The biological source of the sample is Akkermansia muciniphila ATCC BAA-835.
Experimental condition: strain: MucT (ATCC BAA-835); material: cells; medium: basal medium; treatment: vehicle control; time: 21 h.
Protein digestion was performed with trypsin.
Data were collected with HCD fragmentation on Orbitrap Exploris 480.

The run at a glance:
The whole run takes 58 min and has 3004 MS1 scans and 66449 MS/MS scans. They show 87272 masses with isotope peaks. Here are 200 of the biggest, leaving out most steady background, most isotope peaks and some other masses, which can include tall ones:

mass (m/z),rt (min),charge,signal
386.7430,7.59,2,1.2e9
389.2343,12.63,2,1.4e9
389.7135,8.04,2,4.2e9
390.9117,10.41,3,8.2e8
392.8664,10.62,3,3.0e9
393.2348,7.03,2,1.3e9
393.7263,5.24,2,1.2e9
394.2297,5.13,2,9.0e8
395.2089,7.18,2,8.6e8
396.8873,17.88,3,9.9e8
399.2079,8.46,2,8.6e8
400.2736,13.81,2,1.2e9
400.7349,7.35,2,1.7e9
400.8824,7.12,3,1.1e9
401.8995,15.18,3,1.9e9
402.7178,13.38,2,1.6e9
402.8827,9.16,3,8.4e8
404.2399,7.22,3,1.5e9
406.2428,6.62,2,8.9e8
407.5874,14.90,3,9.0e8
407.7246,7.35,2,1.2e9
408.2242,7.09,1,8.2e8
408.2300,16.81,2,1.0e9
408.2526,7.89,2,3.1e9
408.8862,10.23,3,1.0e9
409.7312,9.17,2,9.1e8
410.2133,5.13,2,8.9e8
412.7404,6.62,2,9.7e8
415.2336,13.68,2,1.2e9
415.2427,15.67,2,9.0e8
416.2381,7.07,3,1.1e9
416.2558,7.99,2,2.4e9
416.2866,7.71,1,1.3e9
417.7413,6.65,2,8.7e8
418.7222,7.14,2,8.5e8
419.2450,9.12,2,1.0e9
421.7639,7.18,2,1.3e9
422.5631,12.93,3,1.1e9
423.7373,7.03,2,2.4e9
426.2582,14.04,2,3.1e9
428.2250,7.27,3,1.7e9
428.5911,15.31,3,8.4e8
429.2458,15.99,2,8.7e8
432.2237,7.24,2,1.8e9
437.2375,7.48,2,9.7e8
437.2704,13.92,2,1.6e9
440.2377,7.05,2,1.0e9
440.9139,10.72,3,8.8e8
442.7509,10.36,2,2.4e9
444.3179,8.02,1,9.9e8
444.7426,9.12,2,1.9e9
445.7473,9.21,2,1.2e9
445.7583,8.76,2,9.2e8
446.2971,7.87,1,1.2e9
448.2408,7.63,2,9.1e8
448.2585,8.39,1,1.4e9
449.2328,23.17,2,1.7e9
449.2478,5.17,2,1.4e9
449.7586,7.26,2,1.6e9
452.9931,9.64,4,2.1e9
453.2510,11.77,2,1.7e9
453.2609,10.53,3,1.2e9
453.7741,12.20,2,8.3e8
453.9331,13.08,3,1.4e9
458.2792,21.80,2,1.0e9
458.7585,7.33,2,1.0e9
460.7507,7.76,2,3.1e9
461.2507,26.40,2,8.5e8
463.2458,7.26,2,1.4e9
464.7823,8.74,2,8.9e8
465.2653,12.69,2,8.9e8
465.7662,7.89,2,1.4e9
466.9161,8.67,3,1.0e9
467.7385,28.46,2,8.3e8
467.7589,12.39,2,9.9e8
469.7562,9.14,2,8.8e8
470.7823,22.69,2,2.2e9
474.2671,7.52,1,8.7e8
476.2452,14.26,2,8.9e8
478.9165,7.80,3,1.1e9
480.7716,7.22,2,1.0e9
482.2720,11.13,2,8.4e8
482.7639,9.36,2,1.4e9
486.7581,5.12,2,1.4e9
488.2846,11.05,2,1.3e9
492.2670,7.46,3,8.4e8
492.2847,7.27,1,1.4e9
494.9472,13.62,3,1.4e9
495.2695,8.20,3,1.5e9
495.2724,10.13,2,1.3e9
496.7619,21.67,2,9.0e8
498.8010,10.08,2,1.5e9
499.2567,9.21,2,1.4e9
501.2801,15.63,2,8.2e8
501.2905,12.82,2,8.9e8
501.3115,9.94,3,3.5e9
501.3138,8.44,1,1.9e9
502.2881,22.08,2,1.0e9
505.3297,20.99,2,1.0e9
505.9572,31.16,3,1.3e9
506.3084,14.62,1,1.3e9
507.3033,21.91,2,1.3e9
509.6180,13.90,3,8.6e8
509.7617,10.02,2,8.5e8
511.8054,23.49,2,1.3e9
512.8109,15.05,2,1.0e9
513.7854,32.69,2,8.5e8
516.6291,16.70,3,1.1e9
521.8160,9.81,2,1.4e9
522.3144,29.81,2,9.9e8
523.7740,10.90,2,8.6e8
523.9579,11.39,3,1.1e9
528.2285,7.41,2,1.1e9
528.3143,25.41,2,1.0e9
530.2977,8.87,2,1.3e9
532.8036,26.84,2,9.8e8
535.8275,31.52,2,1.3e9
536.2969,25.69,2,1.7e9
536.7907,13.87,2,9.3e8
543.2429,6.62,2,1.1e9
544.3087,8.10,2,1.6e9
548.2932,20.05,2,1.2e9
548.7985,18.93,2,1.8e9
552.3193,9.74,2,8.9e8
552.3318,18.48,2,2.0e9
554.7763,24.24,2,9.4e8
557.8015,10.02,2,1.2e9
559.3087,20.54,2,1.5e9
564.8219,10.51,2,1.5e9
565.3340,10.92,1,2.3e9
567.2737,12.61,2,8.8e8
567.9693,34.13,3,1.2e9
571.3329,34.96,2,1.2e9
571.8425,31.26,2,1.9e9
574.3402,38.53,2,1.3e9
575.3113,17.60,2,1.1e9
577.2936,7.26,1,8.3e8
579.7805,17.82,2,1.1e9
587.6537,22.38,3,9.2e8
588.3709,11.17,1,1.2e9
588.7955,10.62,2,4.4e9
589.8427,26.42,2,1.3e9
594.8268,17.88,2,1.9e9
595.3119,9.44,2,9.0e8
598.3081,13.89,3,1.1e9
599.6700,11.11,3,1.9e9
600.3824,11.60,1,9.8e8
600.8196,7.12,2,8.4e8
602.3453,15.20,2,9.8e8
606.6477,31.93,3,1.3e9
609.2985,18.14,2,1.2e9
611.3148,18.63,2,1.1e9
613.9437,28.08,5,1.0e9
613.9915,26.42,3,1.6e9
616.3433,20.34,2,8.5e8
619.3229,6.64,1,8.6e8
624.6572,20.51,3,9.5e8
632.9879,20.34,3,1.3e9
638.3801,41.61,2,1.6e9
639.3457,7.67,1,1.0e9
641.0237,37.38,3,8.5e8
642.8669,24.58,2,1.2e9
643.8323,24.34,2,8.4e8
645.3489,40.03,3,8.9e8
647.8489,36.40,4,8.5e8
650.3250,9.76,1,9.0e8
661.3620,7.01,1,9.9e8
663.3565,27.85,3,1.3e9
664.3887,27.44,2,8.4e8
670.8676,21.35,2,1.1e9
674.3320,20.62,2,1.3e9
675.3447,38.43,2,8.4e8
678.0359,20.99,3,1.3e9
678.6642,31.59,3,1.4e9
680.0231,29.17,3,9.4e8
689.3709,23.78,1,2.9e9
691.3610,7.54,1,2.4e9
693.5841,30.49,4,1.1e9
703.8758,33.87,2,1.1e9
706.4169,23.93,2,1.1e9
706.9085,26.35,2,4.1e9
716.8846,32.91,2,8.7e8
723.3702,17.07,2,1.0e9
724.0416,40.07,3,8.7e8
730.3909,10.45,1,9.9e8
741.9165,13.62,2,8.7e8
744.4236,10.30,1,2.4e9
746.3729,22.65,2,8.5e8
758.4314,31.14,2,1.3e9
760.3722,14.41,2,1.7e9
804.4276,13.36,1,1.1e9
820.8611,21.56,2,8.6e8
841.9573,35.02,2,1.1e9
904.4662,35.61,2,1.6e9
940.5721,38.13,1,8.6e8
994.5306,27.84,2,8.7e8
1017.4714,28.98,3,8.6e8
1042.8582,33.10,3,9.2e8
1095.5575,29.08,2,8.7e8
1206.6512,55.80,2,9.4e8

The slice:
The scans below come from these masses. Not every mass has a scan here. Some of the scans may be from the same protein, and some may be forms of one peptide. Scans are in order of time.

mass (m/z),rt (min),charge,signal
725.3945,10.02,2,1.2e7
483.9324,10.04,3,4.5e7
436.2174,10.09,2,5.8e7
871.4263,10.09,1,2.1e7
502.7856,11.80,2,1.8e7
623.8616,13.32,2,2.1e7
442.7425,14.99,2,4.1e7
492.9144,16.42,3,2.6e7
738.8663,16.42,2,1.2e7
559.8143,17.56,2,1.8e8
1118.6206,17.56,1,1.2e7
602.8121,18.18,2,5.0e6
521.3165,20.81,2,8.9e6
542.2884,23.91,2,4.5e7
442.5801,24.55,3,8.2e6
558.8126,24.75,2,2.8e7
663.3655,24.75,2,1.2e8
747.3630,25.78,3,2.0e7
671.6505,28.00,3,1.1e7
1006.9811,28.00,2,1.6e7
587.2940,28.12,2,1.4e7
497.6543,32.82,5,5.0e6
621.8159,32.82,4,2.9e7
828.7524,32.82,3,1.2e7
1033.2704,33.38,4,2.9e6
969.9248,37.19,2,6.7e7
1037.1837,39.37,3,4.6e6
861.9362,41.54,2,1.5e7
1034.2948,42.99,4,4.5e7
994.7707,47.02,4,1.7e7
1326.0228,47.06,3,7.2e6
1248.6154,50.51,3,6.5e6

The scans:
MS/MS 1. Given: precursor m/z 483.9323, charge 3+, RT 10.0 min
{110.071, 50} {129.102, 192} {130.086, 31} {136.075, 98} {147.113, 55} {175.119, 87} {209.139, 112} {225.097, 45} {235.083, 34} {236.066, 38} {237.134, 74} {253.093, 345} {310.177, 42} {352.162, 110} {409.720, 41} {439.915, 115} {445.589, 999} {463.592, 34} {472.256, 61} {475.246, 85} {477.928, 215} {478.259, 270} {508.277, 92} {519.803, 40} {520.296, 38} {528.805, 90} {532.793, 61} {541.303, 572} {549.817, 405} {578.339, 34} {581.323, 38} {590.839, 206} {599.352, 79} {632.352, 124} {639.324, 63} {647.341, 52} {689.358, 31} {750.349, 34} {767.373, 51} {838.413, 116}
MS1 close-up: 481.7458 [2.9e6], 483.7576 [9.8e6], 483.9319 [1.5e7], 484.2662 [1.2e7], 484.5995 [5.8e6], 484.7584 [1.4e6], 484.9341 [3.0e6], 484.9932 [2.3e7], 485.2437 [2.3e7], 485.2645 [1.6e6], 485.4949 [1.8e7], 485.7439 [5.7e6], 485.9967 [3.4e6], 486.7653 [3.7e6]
Ranked matches:
1. DHVPGRRPVFNR (probable, 90%)
Fragment matches: Imm-H at 110.071, y1 at 175.119, HV-CO internal at 209.139, a2 at 225.097, b2-H2O at 235.083, HV internal at 237.134, b2 at 253.093, b3 at 352.162, b7^2 at 409.720, y11^3 at 445.589, prec-H2O^3 at 477.928, prec-NH3^3 at 478.259, y9-NH3^2 at 541.303, y9^2 at 549.817, y10-NH3^2 at 590.839, y10^2 at 599.352, y5 at 632.352

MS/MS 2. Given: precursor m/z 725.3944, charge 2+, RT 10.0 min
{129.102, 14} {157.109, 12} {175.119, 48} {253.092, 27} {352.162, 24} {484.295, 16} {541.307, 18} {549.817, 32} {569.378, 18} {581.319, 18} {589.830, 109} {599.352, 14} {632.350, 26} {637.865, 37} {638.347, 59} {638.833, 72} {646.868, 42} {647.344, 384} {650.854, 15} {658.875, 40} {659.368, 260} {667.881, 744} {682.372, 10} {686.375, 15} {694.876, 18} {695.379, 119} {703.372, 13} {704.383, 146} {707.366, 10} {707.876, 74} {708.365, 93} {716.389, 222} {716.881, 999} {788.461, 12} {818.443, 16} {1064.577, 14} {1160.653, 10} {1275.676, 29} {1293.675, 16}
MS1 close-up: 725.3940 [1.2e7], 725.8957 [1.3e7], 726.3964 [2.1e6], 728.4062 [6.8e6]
Same neutral mass as scan 1, in a different charge state and at about the same time. Recurring here: scan 1's b2, b3, y1, y5, y9^2 and y10^2.
Ranked matches:
1. DHVPGRRPVFNR (secure, 99%)
Fragment matches: y1-H2O at 157.109, y1 at 175.119, b2 at 253.092, b3 at 352.162, y9-NH3^2 at 541.307, y9^2 at 549.817, b10^2 at 581.319, y10^2 at 599.352, y5 at 632.350, b11^2 at 638.347, y11-NH3^2 at 659.368, y11^2 at 667.881, prec-H2O^2 at 716.389, prec-NH3^2 at 716.881, y6 at 788.461, b7 at 818.443, b11 at 1275.676

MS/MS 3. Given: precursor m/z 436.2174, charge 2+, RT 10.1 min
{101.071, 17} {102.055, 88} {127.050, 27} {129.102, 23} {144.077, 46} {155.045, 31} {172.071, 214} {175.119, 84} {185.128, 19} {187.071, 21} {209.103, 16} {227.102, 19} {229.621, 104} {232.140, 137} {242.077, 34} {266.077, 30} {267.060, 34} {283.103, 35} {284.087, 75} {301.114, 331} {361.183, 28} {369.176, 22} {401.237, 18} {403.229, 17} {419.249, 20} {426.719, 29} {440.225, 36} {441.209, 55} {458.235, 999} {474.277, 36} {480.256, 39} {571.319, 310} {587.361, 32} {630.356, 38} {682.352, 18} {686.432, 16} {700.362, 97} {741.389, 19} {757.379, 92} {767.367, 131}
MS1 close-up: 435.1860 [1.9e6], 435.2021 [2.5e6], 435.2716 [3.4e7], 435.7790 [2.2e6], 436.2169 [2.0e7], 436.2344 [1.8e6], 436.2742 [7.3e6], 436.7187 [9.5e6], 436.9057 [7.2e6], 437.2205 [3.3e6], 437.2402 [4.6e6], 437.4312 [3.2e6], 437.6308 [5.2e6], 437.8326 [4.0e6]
Ranked matches:
1. NGEIPEGR (secure, 99%)
Fragment matches: Imm-E at 102.055, a2 at 144.077, b2-NH3 at 155.045, b2 at 172.071, y1 at 175.119, GE internal at 187.071, PE internal at 227.102, y4^2 at 229.621, y2 at 232.140, b3-H2O at 283.103, b3-NH3 at 284.087, b3 at 301.114, y3 at 361.183, y4-H2O at 440.225, y4-NH3 at 441.209, y4 at 458.235, y5 at 571.319, y6-H2O at 682.352, y6 at 700.362, y7 at 757.379

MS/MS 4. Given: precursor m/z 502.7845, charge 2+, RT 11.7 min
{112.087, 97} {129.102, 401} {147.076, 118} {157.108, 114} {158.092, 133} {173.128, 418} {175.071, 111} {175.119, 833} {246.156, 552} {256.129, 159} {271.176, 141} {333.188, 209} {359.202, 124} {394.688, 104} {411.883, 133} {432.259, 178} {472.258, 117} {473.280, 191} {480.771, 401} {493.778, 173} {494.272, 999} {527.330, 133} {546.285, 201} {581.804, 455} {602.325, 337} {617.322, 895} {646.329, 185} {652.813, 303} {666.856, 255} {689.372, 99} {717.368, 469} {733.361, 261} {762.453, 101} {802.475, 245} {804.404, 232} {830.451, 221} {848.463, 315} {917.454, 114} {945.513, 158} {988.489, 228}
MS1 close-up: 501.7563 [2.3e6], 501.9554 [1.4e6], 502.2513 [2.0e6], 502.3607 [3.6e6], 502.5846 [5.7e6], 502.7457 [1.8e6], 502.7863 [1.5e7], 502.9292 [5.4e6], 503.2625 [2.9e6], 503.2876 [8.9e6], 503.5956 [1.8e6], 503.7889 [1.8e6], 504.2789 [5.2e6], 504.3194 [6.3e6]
Ranked matches:
1. RGYTPAAIR (secure, 99%)
Fragment matches: Imm-R-NH3 at 112.087, y1-H2O at 157.108, y1-NH3 at 158.092, y1 at 175.119, y2-NH3 at 271.176, prec-H2O^2 at 493.778, prec-NH3^2 at 494.272, y5 at 527.330, b6 at 646.329, a7 at 689.372, b7 at 717.368, b8 at 830.451, y8 at 848.463

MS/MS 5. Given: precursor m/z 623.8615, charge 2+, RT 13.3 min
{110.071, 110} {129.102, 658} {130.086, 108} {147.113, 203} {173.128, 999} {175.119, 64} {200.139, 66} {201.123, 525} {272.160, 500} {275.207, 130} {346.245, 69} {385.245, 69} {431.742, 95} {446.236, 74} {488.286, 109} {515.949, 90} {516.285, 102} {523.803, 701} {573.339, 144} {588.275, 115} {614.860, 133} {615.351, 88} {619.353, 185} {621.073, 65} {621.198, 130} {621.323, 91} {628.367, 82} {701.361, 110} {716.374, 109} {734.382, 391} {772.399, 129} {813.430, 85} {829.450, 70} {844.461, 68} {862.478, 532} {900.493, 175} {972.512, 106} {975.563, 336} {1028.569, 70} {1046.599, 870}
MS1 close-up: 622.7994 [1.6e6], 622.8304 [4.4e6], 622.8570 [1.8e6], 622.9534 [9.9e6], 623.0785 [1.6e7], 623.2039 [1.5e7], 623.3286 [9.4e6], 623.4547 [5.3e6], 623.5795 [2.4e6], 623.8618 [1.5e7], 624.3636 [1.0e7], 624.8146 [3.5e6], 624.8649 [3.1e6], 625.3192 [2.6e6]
Ranked matches:
1. TVALKDSWAKK (secure, 99%)
Fragment matches: y1-H2O at 129.102, y1-NH3 at 130.086, y1 at 147.113, a2 at 173.128, AK internal at 200.139, b2 at 201.123, b3 at 272.160, y2 at 275.207, y3 at 346.245, b4 at 385.245, y7^2 at 431.742, y8^2 at 488.286, y9^2 at 523.803, y10^2 at 573.339, prec-H2O^2 at 614.860, prec-NH3^2 at 615.351, y5 at 619.353, b6 at 628.367, y6-H2O at 716.374, y6 at 734.382, y7-H2O at 844.461, y7 at 862.478, b9 at 972.512, y8 at 975.563, y9 at 1046.599

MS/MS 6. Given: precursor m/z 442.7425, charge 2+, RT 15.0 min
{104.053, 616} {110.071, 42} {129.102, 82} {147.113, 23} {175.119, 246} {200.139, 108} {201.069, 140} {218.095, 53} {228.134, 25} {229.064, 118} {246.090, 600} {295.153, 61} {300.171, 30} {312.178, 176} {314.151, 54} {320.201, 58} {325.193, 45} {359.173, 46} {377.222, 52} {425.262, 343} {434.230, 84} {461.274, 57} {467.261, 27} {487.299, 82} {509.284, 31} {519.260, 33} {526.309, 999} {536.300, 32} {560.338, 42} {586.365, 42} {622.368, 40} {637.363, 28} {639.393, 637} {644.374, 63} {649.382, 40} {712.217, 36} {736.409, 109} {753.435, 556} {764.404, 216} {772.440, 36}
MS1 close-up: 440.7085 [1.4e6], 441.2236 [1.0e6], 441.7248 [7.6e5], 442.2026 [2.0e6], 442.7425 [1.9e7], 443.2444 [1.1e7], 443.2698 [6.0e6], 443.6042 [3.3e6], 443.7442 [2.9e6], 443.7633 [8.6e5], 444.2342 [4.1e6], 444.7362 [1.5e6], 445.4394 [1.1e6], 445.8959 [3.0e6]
Ranked matches:
1. MNITIHR (secure, 99%)
Fragment matches: Imm-M at 104.053, Imm-H at 110.071, y1 at 175.119, NI-CO internal at 200.139, a2 at 218.095, NI internal at 228.134, b2-NH3 at 229.064, b2 at 246.090, y2-NH3 at 295.153, y2 at 312.178, y5^2 at 320.201, b3 at 359.173, y6^2 at 377.222, y3 at 425.262, prec-NH3^2 at 434.230, y4-NH3 at 509.284, y4 at 526.309, y5-NH3 at 622.368, y5 at 639.393, y6-NH3 at 736.409, y6 at 753.435

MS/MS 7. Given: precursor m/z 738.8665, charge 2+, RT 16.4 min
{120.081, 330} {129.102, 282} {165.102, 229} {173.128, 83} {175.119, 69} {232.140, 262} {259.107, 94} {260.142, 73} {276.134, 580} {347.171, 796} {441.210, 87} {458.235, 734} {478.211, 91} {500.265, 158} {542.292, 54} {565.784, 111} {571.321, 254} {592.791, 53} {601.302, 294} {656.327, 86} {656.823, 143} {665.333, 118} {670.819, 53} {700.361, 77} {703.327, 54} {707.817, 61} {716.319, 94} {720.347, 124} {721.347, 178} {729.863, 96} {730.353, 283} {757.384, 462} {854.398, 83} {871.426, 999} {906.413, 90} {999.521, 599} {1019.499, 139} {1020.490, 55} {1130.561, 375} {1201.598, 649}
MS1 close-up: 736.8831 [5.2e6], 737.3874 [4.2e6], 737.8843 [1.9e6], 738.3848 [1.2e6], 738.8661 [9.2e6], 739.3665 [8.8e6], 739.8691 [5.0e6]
Against scan 3, this peptide measures about 605.30 Da heavier. Recurring here: scan 3's y1, y2, y4, y5, y6 and y7. Moved by the same mass: scan 3's b3 to 906.413 (b8 here).
Ranked matches:
1. FQAMKNGEIPEGR (secure, 99%)
Fragment matches: Imm-F at 120.081, y1 at 175.119, y2 at 232.140, b2-NH3 at 259.107, MK internal at 260.142, b2 at 276.134, b3 at 347.171, y4-NH3 at 441.210, y4 at 458.235, b4 at 478.211, y9^2 at 500.265, y10^2 at 565.784, y5 at 571.321, y11-NH3^2 at 592.791, y11^2 at 601.302, y12-H2O^2 at 656.327, y12-NH3^2 at 656.823, y12^2 at 665.333, y6 at 700.361, b6-NH3 at 703.327, b6 at 720.347, prec-H2O^2 at 729.863, prec-NH3^2 at 730.353, y7 at 757.384, y8-NH3 at 854.398, y8 at 871.426, b8 at 906.413, y9 at 999.521, b9 at 1019.499, y10 at 1130.561, y11 at 1201.598

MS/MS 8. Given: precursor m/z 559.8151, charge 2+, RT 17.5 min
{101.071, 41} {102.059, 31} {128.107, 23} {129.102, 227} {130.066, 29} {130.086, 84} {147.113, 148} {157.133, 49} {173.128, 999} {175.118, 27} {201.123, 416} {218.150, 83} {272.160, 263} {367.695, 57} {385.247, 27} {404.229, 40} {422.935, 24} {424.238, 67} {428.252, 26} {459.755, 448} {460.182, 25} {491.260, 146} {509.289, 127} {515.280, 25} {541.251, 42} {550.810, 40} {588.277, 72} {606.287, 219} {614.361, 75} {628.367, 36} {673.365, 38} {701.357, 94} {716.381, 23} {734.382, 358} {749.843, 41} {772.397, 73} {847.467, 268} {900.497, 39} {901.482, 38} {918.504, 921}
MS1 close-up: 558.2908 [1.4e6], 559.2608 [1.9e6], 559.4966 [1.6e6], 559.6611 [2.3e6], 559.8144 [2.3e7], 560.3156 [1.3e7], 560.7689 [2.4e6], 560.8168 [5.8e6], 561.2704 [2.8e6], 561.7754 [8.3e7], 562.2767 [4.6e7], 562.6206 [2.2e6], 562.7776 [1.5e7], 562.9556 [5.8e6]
Against scan 5, this peptide measures about 128.09 Da lighter. Shared peaks include that scan's b2, b3, b4, b6 and y1. Shifted by that mass, divided by the ion's charge: scan 5's y3 to 218.150 (y2 here), y5 to 491.260 (y4 here), y6 to 606.287 (y5 here), y7 to 734.382 (y6 here), y7^2 to 367.695 (y6^2 here).
Ranked matches:
1. TVALKDSWAK (secure, 99%)
Fragment matches: y1-H2O at 129.102, y1-NH3 at 130.086, y1 at 147.113, a2 at 173.128, b2 at 201.123, y2 at 218.150, b3 at 272.160, y6^2 at 367.695, b4 at 385.247, y3 at 404.229, y7^2 at 424.238, ALKD internal at 428.252, y8^2 at 459.755, DSWA internal at 460.182, y4 at 491.260, y9^2 at 509.289, prec-H2O^2 at 550.810, y5-H2O at 588.277, y5 at 606.287, b6 at 628.367, y6 at 734.382, y7 at 847.467, y8-H2O at 900.497, b8 at 901.482, y8 at 918.504

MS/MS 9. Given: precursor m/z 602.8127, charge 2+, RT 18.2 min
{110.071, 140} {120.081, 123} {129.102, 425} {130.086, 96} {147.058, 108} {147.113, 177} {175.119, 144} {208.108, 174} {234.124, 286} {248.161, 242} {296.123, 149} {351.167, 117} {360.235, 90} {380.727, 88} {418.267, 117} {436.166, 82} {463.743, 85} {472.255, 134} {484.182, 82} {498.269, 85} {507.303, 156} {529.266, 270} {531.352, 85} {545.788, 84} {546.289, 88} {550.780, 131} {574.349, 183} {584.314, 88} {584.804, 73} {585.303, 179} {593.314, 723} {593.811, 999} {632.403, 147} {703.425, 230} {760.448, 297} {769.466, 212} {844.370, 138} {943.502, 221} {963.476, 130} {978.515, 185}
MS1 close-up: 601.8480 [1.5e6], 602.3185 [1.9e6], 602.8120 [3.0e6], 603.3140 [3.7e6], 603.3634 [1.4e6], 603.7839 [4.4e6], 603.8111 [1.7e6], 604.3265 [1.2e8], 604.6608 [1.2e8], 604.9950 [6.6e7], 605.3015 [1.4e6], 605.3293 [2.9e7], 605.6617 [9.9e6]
Ranked matches:
1. NFC(+71.04)HTIGITK (probable, 90%)
Fragment matches: Imm-H at 110.071, Imm-F at 120.081, y1-H2O at 129.102, y1-NH3 at 130.086, y1 at 147.113, a2 at 234.124, y2 at 248.161, y4 at 418.267, b3 at 436.166, y8-NH3^2 at 463.743, y8^2 at 472.255, y5 at 531.352, y9^2 at 545.788, y9^2 13C at 546.289, prec-H2O^2 at 593.811, y6 at 632.403, b7 at 844.370, y8 at 943.502

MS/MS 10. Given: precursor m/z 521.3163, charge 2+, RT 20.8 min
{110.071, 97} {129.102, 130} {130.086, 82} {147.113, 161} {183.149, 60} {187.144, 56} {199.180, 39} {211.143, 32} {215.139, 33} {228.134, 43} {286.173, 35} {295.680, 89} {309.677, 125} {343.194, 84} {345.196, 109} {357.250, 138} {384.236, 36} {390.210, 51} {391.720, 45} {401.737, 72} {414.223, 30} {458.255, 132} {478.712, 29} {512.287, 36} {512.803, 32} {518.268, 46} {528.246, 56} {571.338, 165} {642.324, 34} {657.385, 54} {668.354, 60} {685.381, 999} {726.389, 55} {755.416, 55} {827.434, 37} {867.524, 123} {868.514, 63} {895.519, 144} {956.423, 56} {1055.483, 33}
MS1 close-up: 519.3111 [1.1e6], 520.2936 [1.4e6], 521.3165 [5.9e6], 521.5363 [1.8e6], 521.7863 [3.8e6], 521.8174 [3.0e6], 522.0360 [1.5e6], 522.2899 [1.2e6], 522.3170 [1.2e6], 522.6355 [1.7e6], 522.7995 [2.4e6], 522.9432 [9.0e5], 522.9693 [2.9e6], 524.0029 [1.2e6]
Ranked matches:
1. RMAVLNPLK (secure, 99%)
Fragment matches: y1-H2O at 129.102, y1-NH3 at 130.086, y1 at 147.113, PL-CO internal at 183.149, PL internal at 211.143, LN internal at 228.134, b5^2 at 286.173, b6^2 at 343.194, y3 at 357.250, b7^2 at 391.720, b4 at 458.255, prec-NH3^2 at 512.803, b5 at 571.338, a6 at 657.385, b6-NH3 at 668.354, b6 at 685.381, a8 at 867.524, b8 at 895.519

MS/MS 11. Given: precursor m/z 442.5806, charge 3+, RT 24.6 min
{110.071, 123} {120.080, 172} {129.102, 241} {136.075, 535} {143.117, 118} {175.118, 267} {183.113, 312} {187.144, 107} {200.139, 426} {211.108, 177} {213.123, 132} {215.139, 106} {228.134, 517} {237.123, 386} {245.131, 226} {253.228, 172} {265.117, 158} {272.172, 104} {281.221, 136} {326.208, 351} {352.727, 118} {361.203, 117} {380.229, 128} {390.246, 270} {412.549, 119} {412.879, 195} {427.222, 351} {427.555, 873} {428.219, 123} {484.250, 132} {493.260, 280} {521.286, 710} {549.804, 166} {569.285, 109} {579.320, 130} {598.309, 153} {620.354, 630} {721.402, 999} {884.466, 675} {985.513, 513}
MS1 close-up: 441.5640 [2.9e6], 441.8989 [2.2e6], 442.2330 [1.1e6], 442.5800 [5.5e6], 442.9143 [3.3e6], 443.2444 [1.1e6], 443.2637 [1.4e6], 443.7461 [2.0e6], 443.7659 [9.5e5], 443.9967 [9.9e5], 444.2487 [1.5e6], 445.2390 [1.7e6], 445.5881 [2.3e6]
Ranked matches:
1. LNLTYTVMSKR (secure, 99%)
Fragment matches: Imm-Y at 136.075, y1 at 175.118, LT-CO internal at 187.144, a2 at 200.139, b2-NH3 at 211.108, LT internal at 215.139, b2 at 228.134, TY-CO internal at 237.123, TY internal at 265.117, y6^2 at 361.203, y3 at 390.246, y8-H2O^2 at 484.250, y8^2 at 493.260, y4 at 521.286, y9^2 at 549.804, y10-NH3^2 at 598.309, y5 at 620.354, y6 at 721.402, y7 at 884.466, y8 at 985.513

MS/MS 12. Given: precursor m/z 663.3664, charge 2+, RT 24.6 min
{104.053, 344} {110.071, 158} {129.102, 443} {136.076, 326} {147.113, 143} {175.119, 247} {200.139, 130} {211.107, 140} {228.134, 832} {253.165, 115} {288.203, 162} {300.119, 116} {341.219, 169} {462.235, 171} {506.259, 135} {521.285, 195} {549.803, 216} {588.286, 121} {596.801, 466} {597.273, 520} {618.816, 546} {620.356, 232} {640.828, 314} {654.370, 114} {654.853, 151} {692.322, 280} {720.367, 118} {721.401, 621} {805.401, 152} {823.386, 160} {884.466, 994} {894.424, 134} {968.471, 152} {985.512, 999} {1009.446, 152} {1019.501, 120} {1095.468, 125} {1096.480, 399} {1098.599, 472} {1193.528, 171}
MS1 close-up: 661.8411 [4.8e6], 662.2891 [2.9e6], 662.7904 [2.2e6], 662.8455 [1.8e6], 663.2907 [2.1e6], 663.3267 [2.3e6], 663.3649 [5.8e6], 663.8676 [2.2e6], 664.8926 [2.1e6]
The same neutral mass as scan 11, at another charge and at about the same time. The peaks in common include that scan's b2, y1, y4, y5, y6, y7, y8 and y9^2.
Ranked matches:
1. LNLTYTVMSKR (secure, 99%)
Fragment matches: Imm-M at 104.053, Imm-Y at 136.076, y1 at 175.119, a2 at 200.139, b2-NH3 at 211.107, b2 at 228.134, b3 at 341.219, y4 at 521.285, y9^2 at 549.803, y5 at 620.356, prec-NH3^2 at 654.853, y6 at 721.401, y7 at 884.466, y8 at 985.512, y9 at 1098.599

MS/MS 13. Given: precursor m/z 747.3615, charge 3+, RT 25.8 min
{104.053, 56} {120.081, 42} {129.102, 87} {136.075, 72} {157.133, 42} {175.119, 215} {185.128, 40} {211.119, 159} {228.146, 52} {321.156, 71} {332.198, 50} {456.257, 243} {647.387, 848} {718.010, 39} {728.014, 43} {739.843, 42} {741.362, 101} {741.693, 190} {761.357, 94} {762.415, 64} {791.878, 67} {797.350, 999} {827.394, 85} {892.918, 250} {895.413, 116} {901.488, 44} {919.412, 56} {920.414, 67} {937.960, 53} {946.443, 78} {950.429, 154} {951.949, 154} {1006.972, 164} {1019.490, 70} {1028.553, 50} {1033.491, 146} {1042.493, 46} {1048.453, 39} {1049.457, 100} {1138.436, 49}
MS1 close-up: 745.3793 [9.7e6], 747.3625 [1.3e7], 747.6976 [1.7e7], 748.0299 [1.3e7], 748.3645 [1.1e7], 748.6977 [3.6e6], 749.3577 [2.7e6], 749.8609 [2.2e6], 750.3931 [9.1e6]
Ranked matches:
1. ARIDMASSNMNMRDPVLYR (secure, 99%)
Fragment matches: Imm-M at 104.053, Imm-Y at 136.075, y1 at 175.119, b2-NH3 at 211.119, b2 at 228.146, y2-NH3 at 321.156, b4 at 456.257, y5 at 647.387, b13^2 at 739.843, prec-H2O^3 at 741.362, prec-NH3^3 at 741.693, y6 at 762.415, y13^2 at 791.878, b14^2 at 797.350, y14^2 at 827.394, y15^2 at 892.918, b16^2 at 895.413, y7-NH3 at 901.488, b9 at 946.443, y16^2 at 950.429, b17^2 at 951.949, y17^2 at 1006.972, b18^2 at 1033.491

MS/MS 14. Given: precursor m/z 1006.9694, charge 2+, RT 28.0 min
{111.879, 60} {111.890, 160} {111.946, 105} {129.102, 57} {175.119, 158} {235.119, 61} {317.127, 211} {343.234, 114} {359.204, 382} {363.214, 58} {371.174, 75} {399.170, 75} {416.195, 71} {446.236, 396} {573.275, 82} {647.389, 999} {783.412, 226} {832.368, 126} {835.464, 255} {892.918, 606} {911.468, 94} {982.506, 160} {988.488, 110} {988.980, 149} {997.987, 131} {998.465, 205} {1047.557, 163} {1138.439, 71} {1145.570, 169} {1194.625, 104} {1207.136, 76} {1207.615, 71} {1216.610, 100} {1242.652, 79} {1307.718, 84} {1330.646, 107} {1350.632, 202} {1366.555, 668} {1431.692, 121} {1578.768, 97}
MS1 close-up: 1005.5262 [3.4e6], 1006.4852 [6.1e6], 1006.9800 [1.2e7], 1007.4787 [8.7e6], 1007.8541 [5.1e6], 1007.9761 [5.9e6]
Compared with scan 13, this peptide measures about 227.14 Da lighter. Shared peaks include scan 13's y1, y5 and y15^2.
Ranked matches:
1. IDMASSNMNMRDPVLYR (uncertain, 60%)
2. something else (uncertain, 40%)
Fragment matches: y1 at 175.119, y5 at 647.389, y15^2 at 892.918, prec-NH3^2 at 998.465, y9-H2O at 1145.570, b12 at 1366.555

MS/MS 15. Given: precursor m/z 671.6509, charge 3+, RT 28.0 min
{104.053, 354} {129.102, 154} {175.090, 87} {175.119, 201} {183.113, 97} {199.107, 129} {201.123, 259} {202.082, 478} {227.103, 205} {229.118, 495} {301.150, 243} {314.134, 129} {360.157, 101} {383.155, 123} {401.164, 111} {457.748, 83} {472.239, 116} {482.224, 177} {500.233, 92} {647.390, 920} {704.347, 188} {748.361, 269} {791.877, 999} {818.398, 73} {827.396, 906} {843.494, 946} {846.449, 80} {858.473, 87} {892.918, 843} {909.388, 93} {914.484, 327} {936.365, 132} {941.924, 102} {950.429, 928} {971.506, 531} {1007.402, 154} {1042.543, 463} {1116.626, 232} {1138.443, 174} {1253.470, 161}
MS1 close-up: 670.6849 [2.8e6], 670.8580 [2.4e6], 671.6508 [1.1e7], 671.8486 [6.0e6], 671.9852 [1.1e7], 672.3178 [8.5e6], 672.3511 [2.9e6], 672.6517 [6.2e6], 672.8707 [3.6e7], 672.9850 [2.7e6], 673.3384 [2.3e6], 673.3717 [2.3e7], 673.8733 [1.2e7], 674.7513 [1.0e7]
Relative to scan 13, the neutral mass is about 227.13 Da lighter. Shared peaks include that scan's y1, y5, y13^2, y14^2, y15^2 and y16^2. Moved by the same mass: that scan's b4 to 229.118 (b2 here).
Ranked matches:
1. IDMASSNMNMRDPVLYR (probable, 90%)
Fragment matches: Imm-M at 104.053, y1 at 175.119, a2 at 201.123, SN internal at 202.082, b2 at 229.118, b3 at 360.157, y5 at 647.390, y12^2 at 748.361, y13^2 at 791.877, y14-H2O^2 at 818.398, y14^2 at 827.396, y15^2 at 892.918, y16-NH3^2 at 941.924, y16^2 at 950.429

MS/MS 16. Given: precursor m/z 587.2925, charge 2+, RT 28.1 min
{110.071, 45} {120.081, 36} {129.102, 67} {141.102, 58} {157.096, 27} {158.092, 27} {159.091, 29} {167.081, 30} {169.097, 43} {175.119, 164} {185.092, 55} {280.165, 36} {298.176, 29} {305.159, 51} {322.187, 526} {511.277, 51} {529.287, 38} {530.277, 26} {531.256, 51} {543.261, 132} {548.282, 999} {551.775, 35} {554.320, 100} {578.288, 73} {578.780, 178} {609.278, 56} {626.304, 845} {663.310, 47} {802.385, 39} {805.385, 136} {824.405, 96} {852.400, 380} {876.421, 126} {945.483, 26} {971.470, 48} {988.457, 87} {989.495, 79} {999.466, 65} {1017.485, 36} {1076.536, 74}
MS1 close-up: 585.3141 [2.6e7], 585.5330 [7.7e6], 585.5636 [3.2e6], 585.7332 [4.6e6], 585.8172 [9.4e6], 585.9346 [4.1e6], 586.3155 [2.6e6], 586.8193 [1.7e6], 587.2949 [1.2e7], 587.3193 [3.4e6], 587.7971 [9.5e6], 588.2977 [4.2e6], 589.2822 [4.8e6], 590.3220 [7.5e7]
Ranked matches:
1. PSLAGAEPEFR (probable, 90%)
Fragment matches: Imm-F at 120.081, a2 at 157.096, y1-NH3 at 158.092, b2-H2O at 167.081, y1 at 175.119, b2 at 185.092, b3-H2O at 280.165, b3 at 298.176, y2-NH3 at 305.159, y2 at 322.187, y4-H2O at 530.277, y4-NH3 at 531.256, y4 at 548.282, prec-H2O^2 at 578.288, prec-NH3^2 at 578.780, y7 at 805.385, y8 at 876.421, y10 at 1076.536

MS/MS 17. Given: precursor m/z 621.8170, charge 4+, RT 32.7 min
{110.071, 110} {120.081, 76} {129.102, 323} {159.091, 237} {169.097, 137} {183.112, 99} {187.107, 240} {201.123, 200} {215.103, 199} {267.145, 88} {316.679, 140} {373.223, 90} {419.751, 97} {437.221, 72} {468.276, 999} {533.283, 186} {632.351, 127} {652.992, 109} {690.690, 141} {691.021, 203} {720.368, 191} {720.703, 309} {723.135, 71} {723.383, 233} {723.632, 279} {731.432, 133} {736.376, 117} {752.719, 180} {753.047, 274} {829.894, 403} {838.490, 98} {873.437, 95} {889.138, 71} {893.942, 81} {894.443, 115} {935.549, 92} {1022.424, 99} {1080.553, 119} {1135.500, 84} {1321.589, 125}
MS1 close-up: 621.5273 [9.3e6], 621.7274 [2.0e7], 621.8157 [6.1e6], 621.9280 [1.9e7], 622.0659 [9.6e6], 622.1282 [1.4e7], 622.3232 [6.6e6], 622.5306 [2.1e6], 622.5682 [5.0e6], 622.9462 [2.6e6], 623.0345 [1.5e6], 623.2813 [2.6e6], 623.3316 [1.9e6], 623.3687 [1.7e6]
Ranked matches:
1. EVWIERDDFMLDPPKKYFR (probable, 90%)
Fragment matches: Imm-F at 120.081, Imm-W at 159.091, a2 at 201.123, y6^2 at 419.751, y7^2 at 468.276, y15^3 at 652.992, y16^3 at 690.690, y16^3 13C at 691.021, y17^3 at 752.719, y17^3 13C at 753.047, y6 at 838.490, y7 at 935.549, b10 at 1321.589

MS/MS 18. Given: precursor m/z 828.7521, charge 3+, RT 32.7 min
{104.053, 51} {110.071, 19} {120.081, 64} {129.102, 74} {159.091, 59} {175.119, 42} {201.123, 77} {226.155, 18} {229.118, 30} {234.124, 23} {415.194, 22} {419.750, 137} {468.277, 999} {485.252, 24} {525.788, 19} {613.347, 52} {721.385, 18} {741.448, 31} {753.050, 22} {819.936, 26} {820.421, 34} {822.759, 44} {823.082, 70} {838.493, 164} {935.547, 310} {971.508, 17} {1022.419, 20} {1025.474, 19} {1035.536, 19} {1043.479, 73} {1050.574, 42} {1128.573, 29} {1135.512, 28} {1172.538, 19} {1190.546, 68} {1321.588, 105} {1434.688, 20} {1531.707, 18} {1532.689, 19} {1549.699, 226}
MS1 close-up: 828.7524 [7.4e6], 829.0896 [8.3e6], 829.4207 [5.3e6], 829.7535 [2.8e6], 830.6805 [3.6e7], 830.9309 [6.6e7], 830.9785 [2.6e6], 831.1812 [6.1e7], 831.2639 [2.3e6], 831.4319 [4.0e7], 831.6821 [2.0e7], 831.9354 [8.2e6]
The same neutral mass as scan 17, at another charge and at about the same time. Shared peaks include that scan's b10, y6, y6^2, y7 and y7^2.
Ranked matches:
1. EVWIERDDFMLDPPKKYFR (secure, 99%)
Fragment matches: Imm-M at 104.053, Imm-F at 120.081, Imm-W at 159.091, y1 at 175.119, a2 at 201.123, PK internal at 226.155, b2 at 229.118, b3 at 415.194, y6^2 at 419.750, y7^2 at 468.277, y3 at 485.252, y8^2 at 525.788, y4 at 613.347, y11^2 at 721.385, y5 at 741.448, prec-NH3^3 at 823.082, y6 at 838.493, y7 at 935.547, b8-H2O at 1025.474, y16^2 at 1035.536, b8 at 1043.479, y8 at 1050.574, y17^2 at 1128.573, b9-H2O at 1172.538, b9 at 1190.546, b10 at 1321.588, b12 at 1549.699

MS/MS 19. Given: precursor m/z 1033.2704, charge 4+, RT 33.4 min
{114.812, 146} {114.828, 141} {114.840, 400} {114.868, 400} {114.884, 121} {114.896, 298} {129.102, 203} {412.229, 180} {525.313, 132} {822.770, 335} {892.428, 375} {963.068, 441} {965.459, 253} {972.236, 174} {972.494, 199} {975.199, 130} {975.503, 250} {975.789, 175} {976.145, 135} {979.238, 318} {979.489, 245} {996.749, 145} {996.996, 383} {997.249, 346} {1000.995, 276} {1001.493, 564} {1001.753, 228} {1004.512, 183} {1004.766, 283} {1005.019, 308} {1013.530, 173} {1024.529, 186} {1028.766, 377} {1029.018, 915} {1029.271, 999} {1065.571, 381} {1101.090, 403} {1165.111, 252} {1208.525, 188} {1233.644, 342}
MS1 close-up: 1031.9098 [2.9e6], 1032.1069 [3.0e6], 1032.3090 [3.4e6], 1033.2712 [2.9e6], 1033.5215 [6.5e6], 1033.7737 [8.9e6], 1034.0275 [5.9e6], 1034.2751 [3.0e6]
Ranked matches:
1. DFIRDMISDDLASGKHQAPVTRFPPEPNGYLHIGHAK (uncertain, 60%)
2. something else (uncertain, 40%)
Fragment matches: y1-H2O at 129.102, y4 at 412.229, y5 at 525.313, y22^3 at 822.770, b16-H2O^2 at 892.428, b17^2 at 965.459, b18^2 at 1000.995, b18^2 13C at 1001.493, y36^4 at 1004.512, y36^4 13C at 1004.766, y36^4 13C2 at 1005.019, prec-H2O^4 at 1028.766, prec-NH3^4 at 1029.018, prec-NH3^4 13C at 1029.271, y19^2 at 1065.571, y20^2 at 1101.090, y21^2 at 1165.111, b10 at 1208.525, y22^2 at 1233.644

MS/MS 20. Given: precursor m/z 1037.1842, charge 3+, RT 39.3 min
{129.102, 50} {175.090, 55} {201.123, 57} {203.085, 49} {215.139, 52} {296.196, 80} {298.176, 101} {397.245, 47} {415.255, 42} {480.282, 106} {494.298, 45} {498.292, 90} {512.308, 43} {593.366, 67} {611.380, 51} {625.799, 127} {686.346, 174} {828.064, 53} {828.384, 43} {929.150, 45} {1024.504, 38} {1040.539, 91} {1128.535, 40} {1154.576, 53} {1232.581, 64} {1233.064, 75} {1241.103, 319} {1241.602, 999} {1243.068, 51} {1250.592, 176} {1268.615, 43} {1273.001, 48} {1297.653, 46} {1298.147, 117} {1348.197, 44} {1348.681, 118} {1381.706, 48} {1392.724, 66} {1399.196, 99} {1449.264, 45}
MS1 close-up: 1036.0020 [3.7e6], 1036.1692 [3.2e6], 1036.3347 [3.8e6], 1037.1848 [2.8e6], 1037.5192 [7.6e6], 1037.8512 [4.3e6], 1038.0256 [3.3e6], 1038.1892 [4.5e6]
Ranked matches:
1. VTITTLPENAEEMAEVLNNPEKPEEGVR (probable, 90%)
Fragment matches: b2 at 201.123, b3-H2O at 296.196, b4-H2O at 397.245, b4 at 415.255, b5-H2O at 498.292, b6-H2O at 611.380, y6 at 686.346, y9 at 1040.539, y10 at 1154.576, y11 at 1268.615, y12 at 1381.706

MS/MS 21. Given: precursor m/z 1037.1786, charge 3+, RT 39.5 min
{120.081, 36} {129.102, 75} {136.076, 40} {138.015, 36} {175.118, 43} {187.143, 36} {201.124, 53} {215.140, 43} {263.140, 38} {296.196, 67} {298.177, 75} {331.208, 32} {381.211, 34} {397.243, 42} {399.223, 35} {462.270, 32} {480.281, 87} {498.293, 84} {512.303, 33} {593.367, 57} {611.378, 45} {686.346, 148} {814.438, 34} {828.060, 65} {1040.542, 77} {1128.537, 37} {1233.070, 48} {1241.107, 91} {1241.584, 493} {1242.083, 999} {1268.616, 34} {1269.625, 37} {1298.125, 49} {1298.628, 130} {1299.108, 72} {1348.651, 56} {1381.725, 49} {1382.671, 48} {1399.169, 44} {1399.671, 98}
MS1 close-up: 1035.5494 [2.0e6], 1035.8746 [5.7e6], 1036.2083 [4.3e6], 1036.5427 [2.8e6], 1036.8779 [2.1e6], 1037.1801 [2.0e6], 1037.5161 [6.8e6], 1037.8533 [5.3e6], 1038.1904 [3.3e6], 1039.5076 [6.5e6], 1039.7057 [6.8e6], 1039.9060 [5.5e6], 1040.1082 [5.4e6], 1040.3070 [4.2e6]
The same precursor as scan 20 and at about the same time. Recurring here: that scan's b2, y6, y11 and y12.
Ranked matches:
1. VTITTLPENAEEMAEVLNNPEKPEEGVR (probable, 90%)
Fragment matches: y1 at 175.118, b2 at 201.124, b3-H2O at 296.196, y3 at 331.208, b4-H2O at 397.243, b5-H2O at 498.293, b6-H2O at 611.378, y6 at 686.346, y7 at 814.438, b10 at 1040.542, y11 at 1268.616, y11 13C at 1269.625, b12 at 1298.628, y12 at 1381.725

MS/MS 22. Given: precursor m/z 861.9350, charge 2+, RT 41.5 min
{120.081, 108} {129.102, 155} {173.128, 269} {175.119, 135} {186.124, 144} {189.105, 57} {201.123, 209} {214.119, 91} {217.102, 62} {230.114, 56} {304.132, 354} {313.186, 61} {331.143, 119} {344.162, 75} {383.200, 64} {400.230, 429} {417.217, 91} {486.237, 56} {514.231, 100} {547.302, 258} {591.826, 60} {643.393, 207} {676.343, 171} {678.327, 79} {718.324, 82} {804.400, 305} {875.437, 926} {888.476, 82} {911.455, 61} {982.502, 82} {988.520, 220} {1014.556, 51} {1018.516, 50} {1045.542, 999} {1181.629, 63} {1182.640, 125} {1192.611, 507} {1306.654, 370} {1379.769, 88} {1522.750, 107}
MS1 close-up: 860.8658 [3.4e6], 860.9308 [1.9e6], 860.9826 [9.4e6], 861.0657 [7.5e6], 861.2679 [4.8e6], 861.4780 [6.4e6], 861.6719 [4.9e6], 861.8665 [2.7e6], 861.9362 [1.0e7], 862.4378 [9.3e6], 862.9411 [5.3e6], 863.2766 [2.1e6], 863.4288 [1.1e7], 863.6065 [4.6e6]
Ranked matches:
1. SICLNFGIAQEFPGAR (secure, 99%)
Fragment matches: Imm-F at 120.081, a2 at 173.128, y1 at 175.119, IC-CO internal at 189.105, b2 at 201.123, IC internal at 217.102, b3 at 304.132, IAQ internal at 313.186, CLN internal at 331.143, y4-NH3 at 383.200, y4 at 400.230, b4 at 417.217, b5-NH3 at 514.231, y5 at 547.302, y6 at 676.343, b6 at 678.327, b7-NH3 at 718.324, y7 at 804.400, y8 at 875.437, y9 at 988.520, y10 at 1045.542, y11 at 1192.611, y12 at 1306.654, y14 at 1522.750

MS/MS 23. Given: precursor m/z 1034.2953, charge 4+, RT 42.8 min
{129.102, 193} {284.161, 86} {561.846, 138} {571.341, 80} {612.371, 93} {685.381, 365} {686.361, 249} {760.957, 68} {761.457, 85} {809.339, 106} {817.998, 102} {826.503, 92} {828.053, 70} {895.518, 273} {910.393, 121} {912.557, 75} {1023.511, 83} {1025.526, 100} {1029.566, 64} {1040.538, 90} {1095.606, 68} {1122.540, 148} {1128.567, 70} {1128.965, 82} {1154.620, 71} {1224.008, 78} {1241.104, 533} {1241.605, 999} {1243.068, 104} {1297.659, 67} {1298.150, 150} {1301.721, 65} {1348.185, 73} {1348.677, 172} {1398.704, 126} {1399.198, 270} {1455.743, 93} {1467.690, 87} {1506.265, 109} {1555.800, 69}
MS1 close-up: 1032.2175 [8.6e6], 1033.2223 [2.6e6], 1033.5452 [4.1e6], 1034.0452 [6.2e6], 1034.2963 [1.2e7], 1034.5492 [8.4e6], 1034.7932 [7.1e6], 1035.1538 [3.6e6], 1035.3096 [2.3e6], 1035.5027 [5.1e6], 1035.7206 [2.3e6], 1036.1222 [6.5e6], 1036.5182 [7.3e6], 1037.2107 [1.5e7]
Ranked matches:
1. RMAVLNPLKVTITTLPENAEEMAEVLNNPEKPEEGVR isolated at M+2 (uncertain, 60%)
2. something else (uncertain, 40%)
Fragment matches: b10^2 at 561.846, b5 at 571.341, b11^2 at 612.371, b6 at 685.381, b14-H2O^2 at 760.957, b14-NH3^2 at 761.457, b15-NH3^2 at 817.998, b15^2 at 826.503, b8 at 895.518, y9-NH3 at 1023.511, y9 at 1040.538

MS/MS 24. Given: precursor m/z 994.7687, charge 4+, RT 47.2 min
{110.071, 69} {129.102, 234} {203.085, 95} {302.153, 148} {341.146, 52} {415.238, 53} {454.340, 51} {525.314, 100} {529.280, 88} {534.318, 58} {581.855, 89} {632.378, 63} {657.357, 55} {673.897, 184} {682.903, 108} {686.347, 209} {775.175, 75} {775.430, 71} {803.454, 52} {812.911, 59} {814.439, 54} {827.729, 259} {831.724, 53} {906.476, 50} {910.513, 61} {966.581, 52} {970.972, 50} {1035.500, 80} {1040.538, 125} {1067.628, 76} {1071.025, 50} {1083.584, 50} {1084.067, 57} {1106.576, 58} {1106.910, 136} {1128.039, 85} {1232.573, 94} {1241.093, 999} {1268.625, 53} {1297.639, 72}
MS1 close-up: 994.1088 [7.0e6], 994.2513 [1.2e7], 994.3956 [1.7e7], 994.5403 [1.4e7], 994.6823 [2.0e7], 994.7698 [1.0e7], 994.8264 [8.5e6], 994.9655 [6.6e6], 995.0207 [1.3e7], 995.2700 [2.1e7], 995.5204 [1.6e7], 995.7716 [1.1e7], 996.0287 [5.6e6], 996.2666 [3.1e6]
Compared with scan 20, the neutral mass is about 866.51 Da heavier. The peaks in common include that scan's y6, y9 and y11. Shifted by that mass: that scan's b2 to 1067.628 (b10 here).
Ranked matches:
1. MAVLNPLKVTITTLPENAEEMAEVLNNPEKPEEGVR (probable, 90%)
Fragment matches: b2 at 203.085, b3 at 302.153, PEN internal at 341.146, b4 at 415.238, b10-H2O^2 at 525.314, b5 at 529.280, b10^2 at 534.318, b11-H2O^2 at 581.855, b12-H2O^2 at 632.378, b13-H2O^2 at 682.903, y6 at 686.347, y7 at 814.439, y22^3 at 827.729, b9 at 966.581, y17^2 at 970.972, y18^2 at 1035.500, y9 at 1040.538, b10 at 1067.628, y19^2 at 1071.025, y20^2 at 1128.039, y22-NH3^2 at 1232.573, y22^2 at 1241.093, y11 at 1268.625

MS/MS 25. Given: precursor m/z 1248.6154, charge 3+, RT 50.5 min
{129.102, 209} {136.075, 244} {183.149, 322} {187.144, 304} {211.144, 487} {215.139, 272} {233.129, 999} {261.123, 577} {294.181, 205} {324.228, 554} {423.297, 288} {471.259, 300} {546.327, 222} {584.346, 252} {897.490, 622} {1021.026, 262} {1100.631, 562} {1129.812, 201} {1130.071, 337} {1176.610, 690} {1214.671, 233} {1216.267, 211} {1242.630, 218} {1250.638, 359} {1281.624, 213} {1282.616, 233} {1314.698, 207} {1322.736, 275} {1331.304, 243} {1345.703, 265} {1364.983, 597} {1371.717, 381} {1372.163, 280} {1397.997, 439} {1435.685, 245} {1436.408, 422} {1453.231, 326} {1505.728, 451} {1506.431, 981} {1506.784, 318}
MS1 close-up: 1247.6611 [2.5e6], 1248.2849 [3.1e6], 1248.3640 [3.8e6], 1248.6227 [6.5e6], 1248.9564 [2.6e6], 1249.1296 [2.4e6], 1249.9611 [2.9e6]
Ranked matches:
1. IYDRLFTEENPDAAEEGFLSVMNPSSLAVITNAK isolated at M+2 (outside chance, 30%)
2. IYDRLFTEENPDAAEEGFLSVMNPGSLTVITNAK isolated at M+2 (outside chance, 20%)
3. IYDRLFTEEN(+0.98)PDAAEEGFLSVMNPSSLAVITNAK isolated at M+1 (outside chance, 10%)
4. something else (uncertain, 40%)
Fragment matches (best match): y1-H2O at 129.102, Imm-Y at 136.075, y5 at 546.327, y11 at 1100.631, y12 at 1214.671, b10 at 1281.624, y13 at 1345.703

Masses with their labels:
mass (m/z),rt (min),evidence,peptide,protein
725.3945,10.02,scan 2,DHVPGRRPVFNR,glnS
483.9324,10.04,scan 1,DHVPGRRPVFNR,glnS
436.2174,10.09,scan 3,NGEIPEGR,glnS
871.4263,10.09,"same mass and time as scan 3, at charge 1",NGEIPEGR,glnS
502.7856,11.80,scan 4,RGYTPAAIR,glnS
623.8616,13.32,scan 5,TVALKDSWAKK,glnS
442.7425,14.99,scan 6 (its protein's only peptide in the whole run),MNITIHR,Pirin domain protein (B2UN34) (rests on one peptide)
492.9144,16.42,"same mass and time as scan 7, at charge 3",FQAMKNGEIPEGR,glnS
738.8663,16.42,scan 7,FQAMKNGEIPEGR,glnS
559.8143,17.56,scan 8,TVALKDSWAK,glnS
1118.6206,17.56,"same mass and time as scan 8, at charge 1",TVALKDSWAK,glnS
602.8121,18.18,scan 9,NFC(+71.04)HTIGITK,glnS
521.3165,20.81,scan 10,RMAVLNPLK,glnS
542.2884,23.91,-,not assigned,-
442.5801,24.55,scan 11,LNLTYTVMSKR,glnS
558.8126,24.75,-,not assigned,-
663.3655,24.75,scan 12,LNLTYTVMSKR,glnS
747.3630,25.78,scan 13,ARIDMASSNMNMRDPVLYR,glnS
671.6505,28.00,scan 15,IDMASSNMNMRDPVLYR,glnS
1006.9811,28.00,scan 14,IDMASSNMNMRDPVLYR (uncertain),"glnS, if the peptide is right"
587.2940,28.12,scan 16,PSLAGAEPEFR,glnS
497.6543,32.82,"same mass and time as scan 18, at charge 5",EVWIERDDFMLDPPKKYFR,glnS
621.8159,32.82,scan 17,EVWIERDDFMLDPPKKYFR,glnS
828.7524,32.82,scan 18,EVWIERDDFMLDPPKKYFR,glnS
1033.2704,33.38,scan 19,DFIRDMISDDLASGKHQAPVTRFPPEPNGYLHIGHAK (uncertain),"glnS, if the peptide is right"
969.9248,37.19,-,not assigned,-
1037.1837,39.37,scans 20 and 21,VTITTLPENAEEMAEVLNNPEKPEEGVR,glnS
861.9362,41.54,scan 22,SICLNFGIAQEFPGAR,glnS
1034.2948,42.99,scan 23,RMAVLNPLKVTITTLPENAEEMAEVLNNPEKPEEGVR isolated at M+2 (uncertain),"glnS, if the peptide is right"
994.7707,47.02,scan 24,MAVLNPLKVTITTLPENAEEMAEVLNNPEKPEEGVR,glnS
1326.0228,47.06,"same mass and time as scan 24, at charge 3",MAVLNPLKVTITTLPENAEEMAEVLNNPEKPEEGVR,glnS
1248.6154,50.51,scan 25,IYDRLFTEENPDAAEEGFLSVMNPSSLAVITNAK isolated at M+2 (only a guess),"glnS, if the peptide is right"

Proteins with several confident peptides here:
- Scans 1, 2, 3, 4, 5, 7, 8, 9, 10, 11, 12, 13, 15, 16, 17, 18, 20, 21, 22 and 24: 16 peptides of Glutamine--tRNA ligase (glnS, B2UNE7). These scans cover residues 47-62, 159-171, 176-194, 263-273, 301-319, 344-380, 387-405, 510-520 and 535-557 of its 559 residues. Scans 14, 19, 23 and 25 may belong here too.